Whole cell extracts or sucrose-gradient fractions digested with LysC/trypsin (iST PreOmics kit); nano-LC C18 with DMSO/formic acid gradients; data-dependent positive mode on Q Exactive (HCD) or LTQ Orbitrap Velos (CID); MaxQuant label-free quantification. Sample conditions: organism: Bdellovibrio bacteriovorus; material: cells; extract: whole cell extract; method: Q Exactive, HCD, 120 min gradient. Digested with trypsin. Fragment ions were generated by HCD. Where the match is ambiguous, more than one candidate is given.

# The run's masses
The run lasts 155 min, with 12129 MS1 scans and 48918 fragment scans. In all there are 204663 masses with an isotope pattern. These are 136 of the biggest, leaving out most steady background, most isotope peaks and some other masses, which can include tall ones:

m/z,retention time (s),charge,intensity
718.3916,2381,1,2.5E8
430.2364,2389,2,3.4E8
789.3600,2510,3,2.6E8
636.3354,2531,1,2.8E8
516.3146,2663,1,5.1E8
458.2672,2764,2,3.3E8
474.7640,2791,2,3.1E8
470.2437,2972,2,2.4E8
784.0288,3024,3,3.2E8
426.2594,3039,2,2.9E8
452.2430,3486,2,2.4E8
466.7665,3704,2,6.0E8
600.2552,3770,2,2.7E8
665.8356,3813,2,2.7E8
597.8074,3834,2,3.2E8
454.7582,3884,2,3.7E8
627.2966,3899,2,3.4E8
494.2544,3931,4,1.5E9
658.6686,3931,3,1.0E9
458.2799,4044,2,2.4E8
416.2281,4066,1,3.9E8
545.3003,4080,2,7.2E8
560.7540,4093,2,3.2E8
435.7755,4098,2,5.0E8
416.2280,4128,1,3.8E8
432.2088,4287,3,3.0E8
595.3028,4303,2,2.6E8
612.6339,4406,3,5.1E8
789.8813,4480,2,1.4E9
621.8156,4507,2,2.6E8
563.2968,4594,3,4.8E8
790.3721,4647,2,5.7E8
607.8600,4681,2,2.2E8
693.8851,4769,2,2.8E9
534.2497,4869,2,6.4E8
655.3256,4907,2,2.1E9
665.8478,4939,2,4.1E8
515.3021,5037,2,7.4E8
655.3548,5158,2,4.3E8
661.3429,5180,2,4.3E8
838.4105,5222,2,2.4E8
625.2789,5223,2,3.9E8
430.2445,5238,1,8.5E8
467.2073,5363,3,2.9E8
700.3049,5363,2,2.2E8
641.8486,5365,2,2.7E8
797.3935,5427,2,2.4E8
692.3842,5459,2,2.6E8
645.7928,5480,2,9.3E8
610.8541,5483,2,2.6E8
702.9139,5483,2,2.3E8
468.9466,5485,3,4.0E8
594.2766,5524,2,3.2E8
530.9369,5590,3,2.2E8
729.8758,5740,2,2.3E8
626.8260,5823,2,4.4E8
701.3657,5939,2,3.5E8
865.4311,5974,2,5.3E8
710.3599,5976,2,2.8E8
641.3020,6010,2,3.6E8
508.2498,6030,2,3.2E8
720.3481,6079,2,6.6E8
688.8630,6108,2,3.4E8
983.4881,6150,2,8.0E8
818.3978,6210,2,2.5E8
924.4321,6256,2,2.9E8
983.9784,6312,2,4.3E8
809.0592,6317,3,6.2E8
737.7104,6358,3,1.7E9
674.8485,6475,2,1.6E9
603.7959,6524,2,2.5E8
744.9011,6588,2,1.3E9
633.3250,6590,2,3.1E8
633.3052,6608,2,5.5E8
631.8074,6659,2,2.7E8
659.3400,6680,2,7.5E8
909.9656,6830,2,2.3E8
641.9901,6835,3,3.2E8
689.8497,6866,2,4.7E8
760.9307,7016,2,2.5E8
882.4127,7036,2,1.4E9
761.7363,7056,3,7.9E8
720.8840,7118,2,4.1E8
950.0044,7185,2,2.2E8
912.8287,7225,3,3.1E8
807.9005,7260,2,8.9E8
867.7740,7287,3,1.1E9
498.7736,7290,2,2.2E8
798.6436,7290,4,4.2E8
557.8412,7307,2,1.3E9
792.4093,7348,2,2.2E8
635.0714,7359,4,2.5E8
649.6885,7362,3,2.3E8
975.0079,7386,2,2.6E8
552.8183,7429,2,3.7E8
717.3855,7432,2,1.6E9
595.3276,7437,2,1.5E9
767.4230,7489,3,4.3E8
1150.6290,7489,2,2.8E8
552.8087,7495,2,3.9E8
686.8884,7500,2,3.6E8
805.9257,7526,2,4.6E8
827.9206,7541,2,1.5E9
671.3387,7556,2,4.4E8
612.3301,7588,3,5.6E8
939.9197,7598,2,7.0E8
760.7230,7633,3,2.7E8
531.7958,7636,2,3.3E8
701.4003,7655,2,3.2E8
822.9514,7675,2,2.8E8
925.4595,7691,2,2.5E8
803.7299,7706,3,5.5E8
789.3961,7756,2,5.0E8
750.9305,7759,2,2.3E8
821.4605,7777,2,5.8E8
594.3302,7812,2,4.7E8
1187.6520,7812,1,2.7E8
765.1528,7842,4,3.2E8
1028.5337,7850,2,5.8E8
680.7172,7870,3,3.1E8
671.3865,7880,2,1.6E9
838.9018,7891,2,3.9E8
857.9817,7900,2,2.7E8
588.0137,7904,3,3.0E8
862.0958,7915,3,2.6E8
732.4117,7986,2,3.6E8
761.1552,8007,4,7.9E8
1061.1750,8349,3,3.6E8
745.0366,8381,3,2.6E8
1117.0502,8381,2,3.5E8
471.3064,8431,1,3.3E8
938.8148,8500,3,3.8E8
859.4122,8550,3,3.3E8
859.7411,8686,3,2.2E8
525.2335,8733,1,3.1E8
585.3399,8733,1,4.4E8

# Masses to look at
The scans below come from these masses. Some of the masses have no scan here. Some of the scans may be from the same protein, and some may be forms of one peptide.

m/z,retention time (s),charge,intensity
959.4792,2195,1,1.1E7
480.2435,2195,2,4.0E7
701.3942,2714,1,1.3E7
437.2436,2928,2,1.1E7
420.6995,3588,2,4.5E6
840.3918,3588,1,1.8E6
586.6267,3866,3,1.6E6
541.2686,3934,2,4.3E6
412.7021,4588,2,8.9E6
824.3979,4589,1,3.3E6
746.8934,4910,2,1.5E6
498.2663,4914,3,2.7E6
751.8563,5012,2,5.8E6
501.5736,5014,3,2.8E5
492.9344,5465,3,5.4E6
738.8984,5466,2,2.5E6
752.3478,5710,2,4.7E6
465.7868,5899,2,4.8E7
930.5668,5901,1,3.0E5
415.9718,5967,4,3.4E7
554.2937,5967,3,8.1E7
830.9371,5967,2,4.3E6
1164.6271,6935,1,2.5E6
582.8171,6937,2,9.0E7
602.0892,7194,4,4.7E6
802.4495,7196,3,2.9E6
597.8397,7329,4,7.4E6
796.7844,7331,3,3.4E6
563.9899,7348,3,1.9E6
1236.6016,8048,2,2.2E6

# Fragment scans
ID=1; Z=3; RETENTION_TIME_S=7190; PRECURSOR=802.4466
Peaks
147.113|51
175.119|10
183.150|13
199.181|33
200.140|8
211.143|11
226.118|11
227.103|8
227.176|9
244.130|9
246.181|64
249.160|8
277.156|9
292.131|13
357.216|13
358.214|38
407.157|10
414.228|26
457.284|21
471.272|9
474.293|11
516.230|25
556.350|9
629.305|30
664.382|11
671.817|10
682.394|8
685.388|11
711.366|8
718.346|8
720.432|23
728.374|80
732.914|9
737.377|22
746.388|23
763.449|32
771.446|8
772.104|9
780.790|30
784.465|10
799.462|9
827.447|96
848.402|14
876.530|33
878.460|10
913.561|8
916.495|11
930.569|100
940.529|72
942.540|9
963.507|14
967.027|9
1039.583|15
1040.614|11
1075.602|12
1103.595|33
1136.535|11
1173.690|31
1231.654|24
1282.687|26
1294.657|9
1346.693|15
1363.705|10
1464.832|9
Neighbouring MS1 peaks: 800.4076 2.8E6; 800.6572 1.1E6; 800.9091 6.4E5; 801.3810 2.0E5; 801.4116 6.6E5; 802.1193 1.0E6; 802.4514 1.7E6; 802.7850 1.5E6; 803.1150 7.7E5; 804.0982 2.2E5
Fragment matches: 147.113 y1+, 246.181 y2+, 474.293 y4+, 720.432 y6+, 930.569 y8+, 1173.690 y10+, 732.914 y12++, 516.230 b4+, 629.305 b5+, 728.374 b6+, 827.447 b7+, 414.228 b7++, 940.529 b8+, 1103.595 b9+, 1231.654 b10+, 1346.693 b11+, 916.495 b15++, 357.216 y3-H2O+, 664.382 b6-CH4SO+, 763.449 b7-CH4SO+, 876.530 b8-CH4SO+, 1282.687 b11-CH4SO+, 1075.602 a9+, 780.790 prec-CH4SO+++, 183.150 int(PI-CO), 211.143 int(PI), 244.130 int(DK), 249.160 int(LY-CO), 277.156 int(LY), 292.131 int(YQ), 358.214 int(PIF), 407.157 int(YQD), 457.284 int(PIFV), 556.350 int(PIFVV)
Peptide call: M(+15.99)RPDLVVLYQDKPIFVVEVK picked at isotope +1 (very high, 99%)
Source protein: Restriction endonuclease type I HsdR N-terminal domain-containing protein (Bd2673, Q6MJU5)

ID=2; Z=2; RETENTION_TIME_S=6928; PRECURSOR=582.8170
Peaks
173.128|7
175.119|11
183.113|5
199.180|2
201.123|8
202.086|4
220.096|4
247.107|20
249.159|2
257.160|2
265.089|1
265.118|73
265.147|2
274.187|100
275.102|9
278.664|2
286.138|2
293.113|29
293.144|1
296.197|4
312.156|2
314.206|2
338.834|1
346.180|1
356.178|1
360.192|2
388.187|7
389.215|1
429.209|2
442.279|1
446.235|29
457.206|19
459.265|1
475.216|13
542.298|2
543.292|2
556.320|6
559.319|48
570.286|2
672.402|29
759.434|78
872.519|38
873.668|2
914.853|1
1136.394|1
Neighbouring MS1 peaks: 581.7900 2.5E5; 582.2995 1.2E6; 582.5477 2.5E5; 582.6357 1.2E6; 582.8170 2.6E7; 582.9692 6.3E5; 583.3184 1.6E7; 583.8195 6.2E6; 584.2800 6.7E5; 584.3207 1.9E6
Fragment matches: 175.119 y1+, 274.187 y2+, 389.215 y3+, 446.235 y4+, 559.319 y5+, 672.402 y6+, 759.434 y7+, 872.519 y8+, 293.113 b2+, 257.160 y2-NH3+, 429.209 y4-NH3+, 275.102 b2-H2O+, 388.187 b3-H2O+, 475.216 b4-H2O+, 265.118 a2+, 173.128 int(LS-CO), 183.113 int(LS-H2O), 201.123 int(LS), 286.138 int(IGD), 296.197 int(LSL-H2O), 314.206 int(LSL)
Peptide call: EYLSLIGDVR (very high, 99%)
Source protein: Restriction endonuclease type I HsdR N-terminal domain-containing protein (Bd2673, Q6MJU5)

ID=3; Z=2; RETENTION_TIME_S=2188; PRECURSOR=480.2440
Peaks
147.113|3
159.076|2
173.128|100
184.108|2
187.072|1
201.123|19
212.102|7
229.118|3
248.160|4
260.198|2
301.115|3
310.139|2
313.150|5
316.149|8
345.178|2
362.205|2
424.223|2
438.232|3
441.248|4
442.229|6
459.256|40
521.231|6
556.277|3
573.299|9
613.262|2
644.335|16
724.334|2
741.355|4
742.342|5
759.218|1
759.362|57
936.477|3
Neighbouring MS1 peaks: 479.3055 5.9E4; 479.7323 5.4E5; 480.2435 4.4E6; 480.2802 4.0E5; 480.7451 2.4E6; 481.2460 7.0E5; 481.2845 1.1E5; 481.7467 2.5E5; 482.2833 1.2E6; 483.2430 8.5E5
Fragment matches: 147.113 y1+, 248.160 y2+, 362.205 y3+, 459.256 y4+, 573.299 y5+, 644.335 y6+, 759.362 y7+, 201.123 b2+, 316.149 b3+, 345.178 y3-NH3+, 441.248 y4-H2O+, 442.229 y4-NH3+, 556.277 y5-NH3+, 741.355 y7-H2O+, 742.342 y7-NH3+, 173.128 a2+, 159.076 int(DA-CO), 184.108 int(NP-CO), 187.072 int(DA), 212.102 int(NP), 229.118 int(LD), 301.115 int(DAN), 313.150 int(PNT)
Peptide call: SLDANPNTK (very high, 99%)
Source protein: Restriction endonuclease type I HsdR N-terminal domain-containing protein (Bd2673, Q6MJU5)

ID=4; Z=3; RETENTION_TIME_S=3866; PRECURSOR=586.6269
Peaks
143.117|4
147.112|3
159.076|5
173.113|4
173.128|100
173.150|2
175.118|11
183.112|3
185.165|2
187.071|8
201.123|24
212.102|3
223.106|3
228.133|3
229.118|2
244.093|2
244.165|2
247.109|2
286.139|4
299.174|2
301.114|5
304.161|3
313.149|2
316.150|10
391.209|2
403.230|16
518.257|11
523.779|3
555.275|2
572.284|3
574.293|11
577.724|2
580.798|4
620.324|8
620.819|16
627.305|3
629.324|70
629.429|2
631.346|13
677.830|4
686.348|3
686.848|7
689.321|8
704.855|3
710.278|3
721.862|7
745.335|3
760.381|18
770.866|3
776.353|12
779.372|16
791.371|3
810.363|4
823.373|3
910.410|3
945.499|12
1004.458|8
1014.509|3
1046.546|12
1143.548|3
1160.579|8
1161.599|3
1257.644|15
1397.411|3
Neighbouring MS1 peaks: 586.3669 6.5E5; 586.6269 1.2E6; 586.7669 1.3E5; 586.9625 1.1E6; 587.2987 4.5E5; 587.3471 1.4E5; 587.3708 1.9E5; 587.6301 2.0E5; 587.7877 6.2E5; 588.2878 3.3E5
Relative to scan 3, this peptide measures about 798.39 Da heavier. Shared peaks include scan 3's b2+ and b3+. Moved by the same mass: scan 3's y1+ to 945.499 (y7+ here), y2+ to 1046.546 (y8+ here), y3+ to 1160.579 (y9+ here), y4+ to 1257.644 (y10+ here).
Fragment matches: 175.118 y1+, 304.161 y2+, 403.230 y3+, 518.257 y4+, 631.346 y5+, 760.381 y6+, 945.499 y7+, 1046.546 y8+, 523.779 y8++, 1160.579 y9+, 580.798 y9++, 1257.644 y10+, 629.324 y10++, 686.348 y11++, 721.862 y12++, 779.372 y13++, 201.123 b2+, 316.150 b3+, 620.819 b11++, 572.284 y9-NH3++, 620.324 y10-H2O++, 677.830 y11-NH3++, 770.866 y13-NH3++, 183.112 b2-H2O+, 173.128 a2+, 159.076 int(DA-CO), 187.071 int(DA), 212.102 int(NP), 229.118 int(LD), 301.114 int(DAN), 313.149 int(PNT), 627.305 int(PNTK(+57.02)E)
Peptide call: SLDANPNTK(+57.02)ELDVER (high, 90%)
Source protein: Restriction endonuclease type I HsdR N-terminal domain-containing protein (Bd2673, Q6MJU5)

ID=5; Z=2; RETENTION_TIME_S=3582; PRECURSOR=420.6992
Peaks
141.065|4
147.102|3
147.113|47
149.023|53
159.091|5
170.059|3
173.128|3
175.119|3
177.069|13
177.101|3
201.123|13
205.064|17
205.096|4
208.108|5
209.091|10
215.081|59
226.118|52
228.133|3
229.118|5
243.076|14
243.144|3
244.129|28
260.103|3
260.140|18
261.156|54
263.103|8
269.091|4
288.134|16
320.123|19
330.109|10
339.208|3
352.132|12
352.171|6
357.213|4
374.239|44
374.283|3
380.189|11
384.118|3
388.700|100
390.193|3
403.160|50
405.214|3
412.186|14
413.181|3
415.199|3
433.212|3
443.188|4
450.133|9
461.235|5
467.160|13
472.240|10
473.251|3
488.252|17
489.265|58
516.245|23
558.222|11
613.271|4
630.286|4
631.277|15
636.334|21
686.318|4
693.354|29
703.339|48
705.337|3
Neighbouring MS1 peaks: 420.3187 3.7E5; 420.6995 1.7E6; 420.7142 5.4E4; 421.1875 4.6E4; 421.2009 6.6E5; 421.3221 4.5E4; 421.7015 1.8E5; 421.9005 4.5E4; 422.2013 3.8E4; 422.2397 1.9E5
Fragment matches: 147.113 y1+, 261.156 y2+, 374.239 y3+, 489.265 y4+, 636.334 y5+, 693.354 y6+, 205.064 b2+, 352.132 b3+, 467.160 b4+, 243.144 y2-H2O+, 244.129 y2-NH3+, 357.213 y3-NH3+, 472.240 y4-NH3+, 141.065 b2-CH4SO+, 288.134 b3-CH4SO+, 403.160 b4-CH4SO+, 516.245 b5-CH4SO+, 630.286 b6-CH4SO+, 177.069 a2+, 388.700 prec-CH4SO++, 412.186 prec-NH3++, 320.123 int(GFD)
Peptide call: M(+15.99)GFDLNK (very high, 99%)
Source protein: Restriction endonuclease type I HsdR N-terminal domain-containing protein (Bd2673, Q6MJU5)

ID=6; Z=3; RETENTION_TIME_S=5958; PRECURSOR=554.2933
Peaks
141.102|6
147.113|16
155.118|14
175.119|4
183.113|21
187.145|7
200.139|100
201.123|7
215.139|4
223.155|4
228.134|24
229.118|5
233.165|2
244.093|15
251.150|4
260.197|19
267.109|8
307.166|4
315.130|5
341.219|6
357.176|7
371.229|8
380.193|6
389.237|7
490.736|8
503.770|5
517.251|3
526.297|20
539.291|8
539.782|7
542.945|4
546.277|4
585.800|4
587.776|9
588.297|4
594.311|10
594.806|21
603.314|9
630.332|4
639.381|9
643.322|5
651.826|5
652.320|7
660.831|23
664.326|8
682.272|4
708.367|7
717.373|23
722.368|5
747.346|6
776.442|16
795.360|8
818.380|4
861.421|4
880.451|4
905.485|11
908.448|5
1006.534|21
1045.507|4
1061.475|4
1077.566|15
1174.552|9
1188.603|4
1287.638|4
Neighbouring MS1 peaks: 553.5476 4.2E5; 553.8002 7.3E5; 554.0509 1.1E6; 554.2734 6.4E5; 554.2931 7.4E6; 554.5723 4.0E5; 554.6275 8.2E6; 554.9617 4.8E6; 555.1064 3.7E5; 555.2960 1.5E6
Fragment matches: 147.113 y1+, 260.197 y2+, 389.237 y3+, 526.297 y4+, 639.381 y5+, 776.442 y6+, 905.485 y7+, 1006.534 y8+, 503.770 y8++, 1077.566 y9+, 539.291 y9++, 603.314 y10++, 660.831 y11++, 717.373 y12++, 228.134 b2+, 341.219 b3+, 371.229 y3-H2O+, 1188.603 y10-NH3+, 594.311 y10-H2O++, 594.806 y10-NH3++, 651.826 y11-H2O++, 652.320 y11-NH3++, 708.367 y12-H2O++, 200.139 a2+, 201.123 int(LD-CO), 223.155 int(HL-CO), 229.118 int(LD), 244.093 int(DQ), 251.150 int(HL), 267.109 int(EH), 315.130 int(DQA), 357.176 int(LDQ), 380.193 int(EHL), 517.251 int(EHLH)
Peptide call: NLLDQATEHLHELK (very high, 99%)
Source protein: Restriction endonuclease type I HsdR N-terminal domain-containing protein (Bd2673, Q6MJU5)

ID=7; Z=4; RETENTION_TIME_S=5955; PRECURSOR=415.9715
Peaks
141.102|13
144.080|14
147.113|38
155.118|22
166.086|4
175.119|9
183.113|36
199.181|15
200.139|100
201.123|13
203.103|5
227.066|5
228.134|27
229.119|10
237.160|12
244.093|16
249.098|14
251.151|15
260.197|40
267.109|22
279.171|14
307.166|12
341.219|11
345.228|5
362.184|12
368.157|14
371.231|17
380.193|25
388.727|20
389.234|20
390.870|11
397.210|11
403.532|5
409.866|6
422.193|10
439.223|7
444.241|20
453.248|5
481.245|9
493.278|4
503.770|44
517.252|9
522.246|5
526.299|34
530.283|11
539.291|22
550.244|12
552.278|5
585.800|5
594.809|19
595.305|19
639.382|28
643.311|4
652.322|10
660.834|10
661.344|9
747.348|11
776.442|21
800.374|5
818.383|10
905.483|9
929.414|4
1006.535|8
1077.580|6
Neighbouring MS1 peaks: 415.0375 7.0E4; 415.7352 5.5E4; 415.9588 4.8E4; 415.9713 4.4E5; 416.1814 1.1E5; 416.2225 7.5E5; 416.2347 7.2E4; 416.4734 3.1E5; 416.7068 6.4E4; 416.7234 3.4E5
The same neutral mass as scan 6, in a different charge state and at about the same time. Recurring here: scan 6's y5+, y6+, y7+, y8+, y8++, y9+, y9++ and y11++.
Fragment matches: 147.113 y1+, 260.197 y2+, 389.234 y3+, 526.299 y4+, 639.382 y5+, 776.442 y6+, 388.727 y6++, 905.483 y7+, 453.248 y7++, 1006.535 y8+, 503.770 y8++, 1077.580 y9+, 539.291 y9++, 660.834 y11++, 228.134 b2+, 341.219 b3+, 371.231 y3-H2O+, 444.241 y7-H2O++, 530.283 y9-H2O++, 594.809 y10-NH3++, 652.322 y11-NH3++, 439.223 b4-NH3+, 200.139 a2+, 201.123 int(LD-CO), 229.119 int(LD), 244.093 int(DQ), 249.098 int(EH-H2O), 251.151 int(HL), 267.109 int(EH), 362.184 int(EHL-H2O), 368.157 int(TEH), 380.193 int(EHL), 493.278 int(LHEL), 517.252 int(EHLH)
Peptide call: NLLDQATEHLHELK (very high, 99%)
Source protein: Restriction endonuclease type I HsdR N-terminal domain-containing protein (Bd2673, Q6MJU5)

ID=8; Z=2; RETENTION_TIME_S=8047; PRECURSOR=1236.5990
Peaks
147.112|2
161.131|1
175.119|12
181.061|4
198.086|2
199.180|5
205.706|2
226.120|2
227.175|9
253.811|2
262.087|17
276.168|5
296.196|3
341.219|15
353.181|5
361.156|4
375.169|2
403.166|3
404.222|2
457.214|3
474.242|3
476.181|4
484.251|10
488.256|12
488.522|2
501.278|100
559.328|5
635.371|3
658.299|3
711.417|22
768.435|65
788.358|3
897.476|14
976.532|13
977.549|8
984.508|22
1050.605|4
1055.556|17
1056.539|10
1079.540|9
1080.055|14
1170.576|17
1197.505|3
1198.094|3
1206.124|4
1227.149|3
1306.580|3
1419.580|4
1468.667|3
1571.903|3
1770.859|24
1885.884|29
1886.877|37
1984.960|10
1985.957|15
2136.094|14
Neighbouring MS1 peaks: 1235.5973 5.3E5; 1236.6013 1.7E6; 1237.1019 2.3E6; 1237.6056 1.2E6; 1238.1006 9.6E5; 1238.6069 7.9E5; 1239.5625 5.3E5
Fragment matches: none made
Peptide call: unknown

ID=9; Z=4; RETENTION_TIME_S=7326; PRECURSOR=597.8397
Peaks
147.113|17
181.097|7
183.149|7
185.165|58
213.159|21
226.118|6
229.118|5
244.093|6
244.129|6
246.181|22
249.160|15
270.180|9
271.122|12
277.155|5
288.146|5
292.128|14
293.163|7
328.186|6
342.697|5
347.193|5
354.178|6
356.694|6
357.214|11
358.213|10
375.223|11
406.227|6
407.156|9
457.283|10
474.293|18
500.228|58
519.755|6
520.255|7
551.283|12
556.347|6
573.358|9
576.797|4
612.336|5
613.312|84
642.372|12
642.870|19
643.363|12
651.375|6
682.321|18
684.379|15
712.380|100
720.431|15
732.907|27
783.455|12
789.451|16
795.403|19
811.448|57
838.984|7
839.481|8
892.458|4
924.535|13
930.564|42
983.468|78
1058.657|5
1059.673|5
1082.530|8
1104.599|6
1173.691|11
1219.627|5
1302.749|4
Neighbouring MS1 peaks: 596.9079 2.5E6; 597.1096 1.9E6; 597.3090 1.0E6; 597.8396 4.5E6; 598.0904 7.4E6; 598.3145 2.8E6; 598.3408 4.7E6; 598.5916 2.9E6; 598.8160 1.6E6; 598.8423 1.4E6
Fragment matches: 147.113 y1+, 246.181 y2+, 375.223 y3+, 474.293 y4+, 573.358 y5+, 720.431 y6+, 930.564 y8+, 1058.657 y9+, 1173.691 y10+, 651.375 y11++, 732.907 y12++, 789.451 y13++, 838.984 y14++, 288.146 b2+, 500.228 b4+, 613.312 b5+, 712.380 b6+, 356.694 b6++, 811.448 b7+, 406.227 b7++, 924.535 b8+, 357.214 y3-H2O+, 642.372 y11-H2O++, 271.122 b2-NH3+, 783.455 a7+, 185.165 int(LV-CO), 213.159 int(LV), 229.118 int(DL), 244.093 int(QD), 244.129 int(DK), 249.160 int(LY-CO), 277.155 int(LY), 292.128 int(YQ), 328.186 int(DLV), 358.213 int(PIF), 407.156 int(YQD), 457.283 int(PIFV), 556.347 int(PIFVV), 839.481 y14++ isotope
Peptide call: MRPDLVVLYQDKPIFVVEVK (very high, 99%)
Source protein: Restriction endonuclease type I HsdR N-terminal domain-containing protein (Bd2673, Q6MJU5)

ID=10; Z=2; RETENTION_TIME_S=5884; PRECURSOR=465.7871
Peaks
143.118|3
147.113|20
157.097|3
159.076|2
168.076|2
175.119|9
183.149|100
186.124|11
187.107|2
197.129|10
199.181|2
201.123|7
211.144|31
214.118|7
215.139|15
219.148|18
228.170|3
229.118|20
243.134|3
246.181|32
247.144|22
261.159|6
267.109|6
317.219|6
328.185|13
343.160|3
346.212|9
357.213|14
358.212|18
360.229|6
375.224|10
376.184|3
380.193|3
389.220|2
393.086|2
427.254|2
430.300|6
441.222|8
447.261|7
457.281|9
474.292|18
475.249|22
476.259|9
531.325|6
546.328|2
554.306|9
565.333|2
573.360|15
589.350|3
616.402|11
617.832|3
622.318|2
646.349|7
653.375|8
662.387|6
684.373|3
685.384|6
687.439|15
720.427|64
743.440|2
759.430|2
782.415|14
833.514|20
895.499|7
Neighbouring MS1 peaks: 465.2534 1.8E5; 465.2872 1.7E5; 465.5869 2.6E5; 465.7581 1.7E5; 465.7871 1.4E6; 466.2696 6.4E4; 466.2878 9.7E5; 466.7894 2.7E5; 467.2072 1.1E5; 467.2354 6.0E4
Against scan 9, the neutral mass is about 1457.77 Da lighter. Shared peaks include that scan's y1+, y2+, y3+, y4+, y5+ and y6+.
Fragment matches: 147.113 y1+, 246.181 y2+, 375.224 y3+, 474.292 y4+, 573.360 y5+, 720.427 y6+, 833.514 y7+, 211.144 b2+, 358.212 b3+, 457.281 b4+, 228.170 y2-H2O+, 357.213 y3-H2O+, 183.149 a2+, 201.123 int(VE-CO), 219.148 int(FV-CO), 229.118 int(VE), 247.144 int(FV), 261.159 int(IF), 328.185 int(VVE), 346.212 int(FVV), 360.229 int(IFV), 427.254 int(VVEV)
Peptide call: PIFVVEVK (very high, 99%)
Source protein: Restriction endonuclease type I HsdR N-terminal domain-containing protein (Bd2673, Q6MJU5)

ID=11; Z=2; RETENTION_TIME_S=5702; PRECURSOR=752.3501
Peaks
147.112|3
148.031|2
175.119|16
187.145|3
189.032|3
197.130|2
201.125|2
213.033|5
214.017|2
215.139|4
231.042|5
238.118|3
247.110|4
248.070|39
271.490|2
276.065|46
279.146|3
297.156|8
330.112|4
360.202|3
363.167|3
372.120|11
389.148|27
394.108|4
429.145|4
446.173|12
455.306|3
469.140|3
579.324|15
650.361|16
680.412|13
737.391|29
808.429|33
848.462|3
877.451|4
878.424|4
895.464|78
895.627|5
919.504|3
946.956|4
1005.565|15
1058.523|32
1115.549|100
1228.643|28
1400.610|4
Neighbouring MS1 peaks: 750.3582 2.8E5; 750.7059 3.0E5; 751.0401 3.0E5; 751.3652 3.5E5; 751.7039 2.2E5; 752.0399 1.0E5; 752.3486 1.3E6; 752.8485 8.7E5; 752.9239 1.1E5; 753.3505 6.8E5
Fragment matches: 175.119 y1+, 579.324 y5+, 650.361 y6+, 737.391 y7+, 808.429 y8+, 895.464 y9+, 1058.523 y10+, 1115.549 y11+, 1228.643 y12+, 276.065 b2+, 389.148 b3+, 446.173 b4+, 877.451 y9-H2O+, 372.120 b3-NH3+, 429.145 b4-NH3+, 248.070 a2+, 363.167 int(AGYA)
Peptide call: N(+0.98)C(+57.02)LGYSASAGYAIR (very high, 99%)
Source protein: Restriction endonuclease type I HsdR N-terminal domain-containing protein (Bd2673, Q6MJU5)

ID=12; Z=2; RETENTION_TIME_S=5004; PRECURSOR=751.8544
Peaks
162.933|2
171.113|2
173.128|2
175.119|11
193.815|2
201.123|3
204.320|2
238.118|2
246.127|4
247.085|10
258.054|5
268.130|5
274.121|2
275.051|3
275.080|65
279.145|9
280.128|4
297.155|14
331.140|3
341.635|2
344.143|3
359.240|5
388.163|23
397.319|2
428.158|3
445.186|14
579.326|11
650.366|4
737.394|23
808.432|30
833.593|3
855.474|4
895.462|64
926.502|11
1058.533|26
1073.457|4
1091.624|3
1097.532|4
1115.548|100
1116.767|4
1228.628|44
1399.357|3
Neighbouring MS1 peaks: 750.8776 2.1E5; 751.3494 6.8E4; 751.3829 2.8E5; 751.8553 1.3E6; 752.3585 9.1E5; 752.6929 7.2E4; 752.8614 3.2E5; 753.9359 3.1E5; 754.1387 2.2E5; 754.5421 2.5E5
Compared with scan 11, the neutral mass is about 0.99 Da lighter. Recurring here: that scan's y5+, y6+, y7+, y8+, y9+, y10+, y11+ and y12+. Shifted by that mass: that scan's b2+ to 275.080, b3+ to 388.163, b4+ to 445.186.
Fragment matches: 175.119 y1+, 359.240 y3+, 579.326 y5+, 650.366 y6+, 737.394 y7+, 808.432 y8+, 895.462 y9+, 1058.533 y10+, 1115.548 y11+, 1228.628 y12+, 275.080 b2+, 388.163 b3+, 445.186 b4+, 1097.532 y11-H2O+, 258.054 b2-NH3+, 428.158 b4-NH3+, 247.085 a2+, 171.113 int(LG), 246.127 int(C(+57.02)L-CO), 274.121 int(C(+57.02)L), 331.140 int(C(+57.02)LG)
Peptide call: NC(+57.02)LGYSASAGYAIR (very high, 99%)
Source protein: Restriction endonuclease type I HsdR N-terminal domain-containing protein (Bd2673, Q6MJU5)

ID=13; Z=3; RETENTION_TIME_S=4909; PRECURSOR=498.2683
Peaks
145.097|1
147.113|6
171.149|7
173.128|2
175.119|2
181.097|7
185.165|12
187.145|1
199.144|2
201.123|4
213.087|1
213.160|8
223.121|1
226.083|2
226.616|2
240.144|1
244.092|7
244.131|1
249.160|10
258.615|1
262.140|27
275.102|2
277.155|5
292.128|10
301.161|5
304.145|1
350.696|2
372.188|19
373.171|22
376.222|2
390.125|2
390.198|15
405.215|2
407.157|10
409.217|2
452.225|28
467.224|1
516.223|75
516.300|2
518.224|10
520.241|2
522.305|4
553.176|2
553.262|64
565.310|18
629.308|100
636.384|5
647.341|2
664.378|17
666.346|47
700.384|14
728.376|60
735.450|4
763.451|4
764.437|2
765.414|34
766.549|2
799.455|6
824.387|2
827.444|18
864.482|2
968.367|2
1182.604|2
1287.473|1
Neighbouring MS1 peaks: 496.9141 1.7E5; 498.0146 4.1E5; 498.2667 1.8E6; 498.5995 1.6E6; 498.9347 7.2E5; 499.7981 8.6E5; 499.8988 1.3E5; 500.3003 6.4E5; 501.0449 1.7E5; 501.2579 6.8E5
Fragment matches: 147.113 y1+, 262.140 y2+, 390.198 y3+, 553.262 y4+, 666.346 y5+, 765.414 y6+, 864.482 y7+, 304.145 b2+, 516.223 b4+, 258.615 b4++, 629.308 b5+, 728.376 b6+, 827.444 b7+, 244.131 y2-H2O+, 372.188 y3-H2O+, 373.171 y3-NH3+, 664.378 y11-H2O++, 240.144 b2-CH4SO+, 452.225 b4-CH4SO+, 565.310 b5-CH4SO+, 763.451 b7-CH4SO+, 700.384 a6+, 799.455 a7+, 171.149 int(VV-CO), 185.165 int(LV-CO), 199.144 int(VV), 213.087 int(PD), 213.160 int(LV), 244.092 int(QD), 249.160 int(LY-CO), 277.155 int(LY), 292.128 int(YQ), 376.222 int(VLY), 405.215 int(LYQ), 407.157 int(YQD), 520.241 int(LYQD)
Peptide call: M(+15.99)RPDLVVLYQDK (very high, 99%)
Source protein: Restriction endonuclease type I HsdR N-terminal domain-containing protein (Bd2673, Q6MJU5)

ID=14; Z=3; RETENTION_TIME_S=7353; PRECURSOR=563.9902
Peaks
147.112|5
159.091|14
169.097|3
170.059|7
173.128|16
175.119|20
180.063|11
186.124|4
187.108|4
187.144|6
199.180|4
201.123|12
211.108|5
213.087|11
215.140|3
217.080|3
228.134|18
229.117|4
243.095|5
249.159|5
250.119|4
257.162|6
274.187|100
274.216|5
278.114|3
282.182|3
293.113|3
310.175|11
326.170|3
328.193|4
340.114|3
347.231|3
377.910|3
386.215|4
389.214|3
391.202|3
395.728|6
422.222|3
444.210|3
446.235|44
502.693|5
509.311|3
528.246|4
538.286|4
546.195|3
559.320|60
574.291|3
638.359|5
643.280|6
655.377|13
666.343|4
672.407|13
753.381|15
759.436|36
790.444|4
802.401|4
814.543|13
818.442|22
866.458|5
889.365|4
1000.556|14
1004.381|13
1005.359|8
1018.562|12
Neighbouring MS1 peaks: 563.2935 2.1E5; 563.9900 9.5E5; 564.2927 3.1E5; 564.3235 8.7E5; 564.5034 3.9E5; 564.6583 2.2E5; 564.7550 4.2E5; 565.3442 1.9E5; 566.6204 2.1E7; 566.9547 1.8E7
Against scan 2, this peptide measures about 525.33 Da heavier. The peaks in common include scan 2's y1+, y2+, y3+, y4+, y5+, y6+ and y7+. Shifted by that mass: scan 2's b2+ to 818.442 (b6+ here).
Fragment matches: 175.119 y1+, 274.187 y2+, 389.214 y3+, 446.235 y4+, 559.320 y5+, 672.407 y6+, 759.436 y7+, 228.134 b2+, 655.377 b5+, 328.193 b5++, 818.442 b6+, 1018.562 b8+, 257.162 y2-NH3+, 211.108 b2-NH3+, 509.311 b4-NH3+, 790.444 a6+, 173.128 int(LS-CO), 201.123 int(LS), 293.113 int(EY)
Peptide call: VQLK(+57.02)EYLSLIGDVR (moderate, 70%)
Source protein: Restriction endonuclease type I HsdR N-terminal domain-containing protein (Bd2673, Q6MJU5), if the peptide is right

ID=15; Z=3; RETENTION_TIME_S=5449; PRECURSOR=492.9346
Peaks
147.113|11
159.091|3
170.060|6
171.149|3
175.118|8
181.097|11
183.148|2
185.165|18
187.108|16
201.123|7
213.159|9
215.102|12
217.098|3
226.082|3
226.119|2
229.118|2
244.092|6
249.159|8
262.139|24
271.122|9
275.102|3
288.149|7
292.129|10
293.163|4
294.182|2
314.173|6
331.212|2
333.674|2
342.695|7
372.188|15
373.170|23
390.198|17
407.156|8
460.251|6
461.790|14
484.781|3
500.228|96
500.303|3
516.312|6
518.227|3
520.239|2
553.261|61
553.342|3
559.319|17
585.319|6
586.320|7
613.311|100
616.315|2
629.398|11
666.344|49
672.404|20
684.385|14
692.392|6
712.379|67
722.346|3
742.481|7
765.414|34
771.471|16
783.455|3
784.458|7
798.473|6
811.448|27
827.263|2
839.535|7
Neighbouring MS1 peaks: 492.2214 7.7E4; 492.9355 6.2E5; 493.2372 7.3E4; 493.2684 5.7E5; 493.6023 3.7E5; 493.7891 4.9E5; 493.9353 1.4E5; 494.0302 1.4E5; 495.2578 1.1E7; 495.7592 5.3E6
Against scan 13, this peptide measures about 16.00 Da lighter. Recurring here: that scan's y1+, y2+, y3+, y4+, y5+ and y6+. Shifted by that mass: that scan's b2+ to 288.149, b4+ to 500.228, b5+ to 613.311, b6+ to 712.379, b7+ to 811.448.
Fragment matches: 147.113 y1+, 262.139 y2+, 390.198 y3+, 553.261 y4+, 666.344 y5+, 333.674 y5++, 765.414 y6+, 288.149 b2+, 500.228 b4+, 613.311 b5+, 712.379 b6+, 811.448 b7+, 372.188 y3-H2O+, 373.170 y3-NH3+, 586.320 y10-H2O++, 271.122 b2-NH3+, 585.319 a5+, 684.385 a6+, 783.455 a7+, 185.165 int(LV-CO), 201.123 int(DL-CO), 213.159 int(LV), 229.118 int(DL), 244.092 int(QD), 292.129 int(YQ), 407.156 int(YQD), 520.239 int(LYQD)
Peptide call: MRPDLVVLYQDK (very high, 99%)
Source protein: Restriction endonuclease type I HsdR N-terminal domain-containing protein (Bd2673, Q6MJU5)

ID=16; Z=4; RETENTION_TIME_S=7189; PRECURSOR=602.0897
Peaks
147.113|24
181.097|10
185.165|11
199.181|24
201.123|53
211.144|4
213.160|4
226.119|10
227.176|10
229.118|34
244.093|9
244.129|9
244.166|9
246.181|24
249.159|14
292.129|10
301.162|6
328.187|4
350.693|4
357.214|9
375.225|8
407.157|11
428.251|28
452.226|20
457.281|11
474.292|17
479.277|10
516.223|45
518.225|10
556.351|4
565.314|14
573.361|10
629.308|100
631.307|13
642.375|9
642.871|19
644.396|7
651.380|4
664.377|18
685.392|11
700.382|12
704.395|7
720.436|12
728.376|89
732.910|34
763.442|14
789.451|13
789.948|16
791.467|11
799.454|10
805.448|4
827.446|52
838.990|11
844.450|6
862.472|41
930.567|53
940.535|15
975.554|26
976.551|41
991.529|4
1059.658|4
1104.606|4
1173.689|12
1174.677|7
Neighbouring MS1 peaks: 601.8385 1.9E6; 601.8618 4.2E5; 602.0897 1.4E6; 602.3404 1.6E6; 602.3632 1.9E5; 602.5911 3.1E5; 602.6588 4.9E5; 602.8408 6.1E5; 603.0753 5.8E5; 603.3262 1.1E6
Fragment matches: 147.113 y1+, 246.181 y2+, 375.225 y3+, 474.292 y4+, 573.361 y5+, 720.436 y6+, 930.567 y8+, 1173.689 y10+, 651.380 y11++, 732.910 y12++, 789.451 y13++, 838.990 y14++, 516.223 b4+, 629.308 b5+, 728.376 b6+, 827.446 b7+, 940.535 b8+, 357.214 y3-H2O+, 642.375 y11-H2O++, 642.871 y11-NH3++, 452.226 b4-CH4SO+, 565.314 b5-CH4SO+, 664.377 b6-CH4SO+, 763.442 b7-CH4SO+, 700.382 a6+, 799.454 a7+, 185.165 int(LV-CO), 201.123 int(DL-CO), 211.144 int(PI), 213.160 int(LV), 229.118 int(DL), 244.093 int(QD), 244.129 int(DK), 292.129 int(YQ), 328.187 int(DLV), 407.157 int(YQD), 457.281 int(PIFV), 556.351 int(PIFVV), 685.392 int(PIFVVE), 789.948 y13++ isotope
Peptide call: M(+15.99)RPDLVVLYQDKPIFVVEVK picked at isotope +1 (very high, 99%)
Source protein: Restriction endonuclease type I HsdR N-terminal domain-containing protein (Bd2673, Q6MJU5)

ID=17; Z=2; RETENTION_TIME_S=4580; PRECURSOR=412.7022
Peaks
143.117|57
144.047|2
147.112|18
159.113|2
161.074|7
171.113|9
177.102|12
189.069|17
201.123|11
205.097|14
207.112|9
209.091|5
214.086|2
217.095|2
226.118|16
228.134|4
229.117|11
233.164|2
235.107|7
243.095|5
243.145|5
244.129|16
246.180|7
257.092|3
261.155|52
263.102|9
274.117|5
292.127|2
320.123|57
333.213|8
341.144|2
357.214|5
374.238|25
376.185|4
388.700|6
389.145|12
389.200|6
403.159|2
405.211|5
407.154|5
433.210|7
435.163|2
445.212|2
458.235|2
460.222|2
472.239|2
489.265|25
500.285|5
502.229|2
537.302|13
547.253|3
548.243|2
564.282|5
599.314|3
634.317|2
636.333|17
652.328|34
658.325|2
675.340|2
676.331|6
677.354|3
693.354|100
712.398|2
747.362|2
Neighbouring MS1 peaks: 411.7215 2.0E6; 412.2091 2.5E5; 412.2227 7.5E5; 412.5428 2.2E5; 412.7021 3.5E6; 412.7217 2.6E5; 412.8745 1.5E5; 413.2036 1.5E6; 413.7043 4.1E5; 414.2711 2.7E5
Against scan 5, the neutral mass is about 15.99 Da lighter. Shared peaks include scan 5's y1+, y2+, y3+, y4+, y5+ and y6+. Shifted by that mass: scan 5's b2+ to 189.069.
Fragment matches: 147.112 y1+, 261.155 y2+, 374.238 y3+, 489.265 y4+, 636.333 y5+, 693.354 y6+, 189.069 b2+, 243.145 y2-H2O+, 244.129 y2-NH3+, 357.214 y3-NH3+, 472.239 y4-NH3+, 675.340 y6-H2O+, 676.331 y6-NH3+, 161.074 a2+, 177.102 int(GF-CO), 201.123 int(DL-CO), 205.097 int(GF), 228.134 int(LN), 229.117 int(DL), 235.107 int(FD-CO), 263.102 int(FD), 320.123 int(GFD), 376.185 int(FDL), 433.210 int(GFDL)
Peptide call: MGFDLNK (very high, 99%)
Source protein: Restriction endonuclease type I HsdR N-terminal domain-containing protein (Bd2673, Q6MJU5)

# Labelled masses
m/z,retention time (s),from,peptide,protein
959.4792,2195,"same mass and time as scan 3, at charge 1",SLDANPNTK,Restriction endonuclease type I HsdR N-terminal domain-containing protein (Q6MJU5)
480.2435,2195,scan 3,SLDANPNTK,Restriction endonuclease type I HsdR N-terminal domain-containing protein (Q6MJU5)
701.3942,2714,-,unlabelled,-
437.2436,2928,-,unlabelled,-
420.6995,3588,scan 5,M(+15.99)GFDLNK,Restriction endonuclease type I HsdR N-terminal domain-containing protein (Q6MJU5)
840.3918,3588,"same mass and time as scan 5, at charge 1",M(+15.99)GFDLNK,Restriction endonuclease type I HsdR N-terminal domain-containing protein (Q6MJU5)
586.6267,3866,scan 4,SLDANPNTK(+57.02)ELDVER,Restriction endonuclease type I HsdR N-terminal domain-containing protein (Q6MJU5)
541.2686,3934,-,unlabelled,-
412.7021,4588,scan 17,MGFDLNK,Restriction endonuclease type I HsdR N-terminal domain-containing protein (Q6MJU5)
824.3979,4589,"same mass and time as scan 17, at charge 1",MGFDLNK,Restriction endonuclease type I HsdR N-terminal domain-containing protein (Q6MJU5)
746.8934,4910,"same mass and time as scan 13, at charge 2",M(+15.99)RPDLVVLYQDK,Restriction endonuclease type I HsdR N-terminal domain-containing protein (Q6MJU5)
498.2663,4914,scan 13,M(+15.99)RPDLVVLYQDK,Restriction endonuclease type I HsdR N-terminal domain-containing protein (Q6MJU5)
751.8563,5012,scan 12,NC(+57.02)LGYSASAGYAIR,Restriction endonuclease type I HsdR N-terminal domain-containing protein (Q6MJU5)
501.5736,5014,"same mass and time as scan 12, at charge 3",NC(+57.02)LGYSASAGYAIR,Restriction endonuclease type I HsdR N-terminal domain-containing protein (Q6MJU5)
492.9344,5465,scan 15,MRPDLVVLYQDK,Restriction endonuclease type I HsdR N-terminal domain-containing protein (Q6MJU5)
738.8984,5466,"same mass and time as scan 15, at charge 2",MRPDLVVLYQDK,Restriction endonuclease type I HsdR N-terminal domain-containing protein (Q6MJU5)
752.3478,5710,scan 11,N(+0.98)C(+57.02)LGYSASAGYAIR,Restriction endonuclease type I HsdR N-terminal domain-containing protein (Q6MJU5)
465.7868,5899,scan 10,PIFVVEVK,Restriction endonuclease type I HsdR N-terminal domain-containing protein (Q6MJU5)
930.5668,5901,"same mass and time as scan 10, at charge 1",PIFVVEVK,Restriction endonuclease type I HsdR N-terminal domain-containing protein (Q6MJU5)
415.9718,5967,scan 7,NLLDQATEHLHELK,Restriction endonuclease type I HsdR N-terminal domain-containing protein (Q6MJU5)
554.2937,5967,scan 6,NLLDQATEHLHELK,Restriction endonuclease type I HsdR N-terminal domain-containing protein (Q6MJU5)
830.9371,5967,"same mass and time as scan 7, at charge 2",NLLDQATEHLHELK,Restriction endonuclease type I HsdR N-terminal domain-containing protein (Q6MJU5)
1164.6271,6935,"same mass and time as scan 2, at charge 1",EYLSLIGDVR,Restriction endonuclease type I HsdR N-terminal domain-containing protein (Q6MJU5)
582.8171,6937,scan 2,EYLSLIGDVR,Restriction endonuclease type I HsdR N-terminal domain-containing protein (Q6MJU5)
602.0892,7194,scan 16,M(+15.99)RPDLVVLYQDKPIFVVEVK picked at isotope +1,Restriction endonuclease type I HsdR N-terminal domain-containing protein (Q6MJU5)
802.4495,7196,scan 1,M(+15.99)RPDLVVLYQDKPIFVVEVK picked at isotope +1,Restriction endonuclease type I HsdR N-terminal domain-containing protein (Q6MJU5)
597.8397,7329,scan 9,MRPDLVVLYQDKPIFVVEVK,Restriction endonuclease type I HsdR N-terminal domain-containing protein (Q6MJU5)
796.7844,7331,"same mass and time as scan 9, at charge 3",MRPDLVVLYQDKPIFVVEVK,Restriction endonuclease type I HsdR N-terminal domain-containing protein (Q6MJU5)
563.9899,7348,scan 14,VQLK(+57.02)EYLSLIGDVR (uncertain),"Restriction endonuclease type I HsdR N-terminal domain-containing protein (Q6MJU5), if the peptide is right"
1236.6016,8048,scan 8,unlabelled,-

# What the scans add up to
- Scans 1, 2, 3, 4, 5, 6, 7, 9, 10, 11, 12, 13, 15, 16 and 17: 9 peptides of Restriction endonuclease type I HsdR N-terminal domain-containing protein (Bd2673, Q6MJU5). These scans cover residues 13-41, 49-62, 70-89, 91-97 and 109-118 of its 305 residues. Scan 14 may belong here too.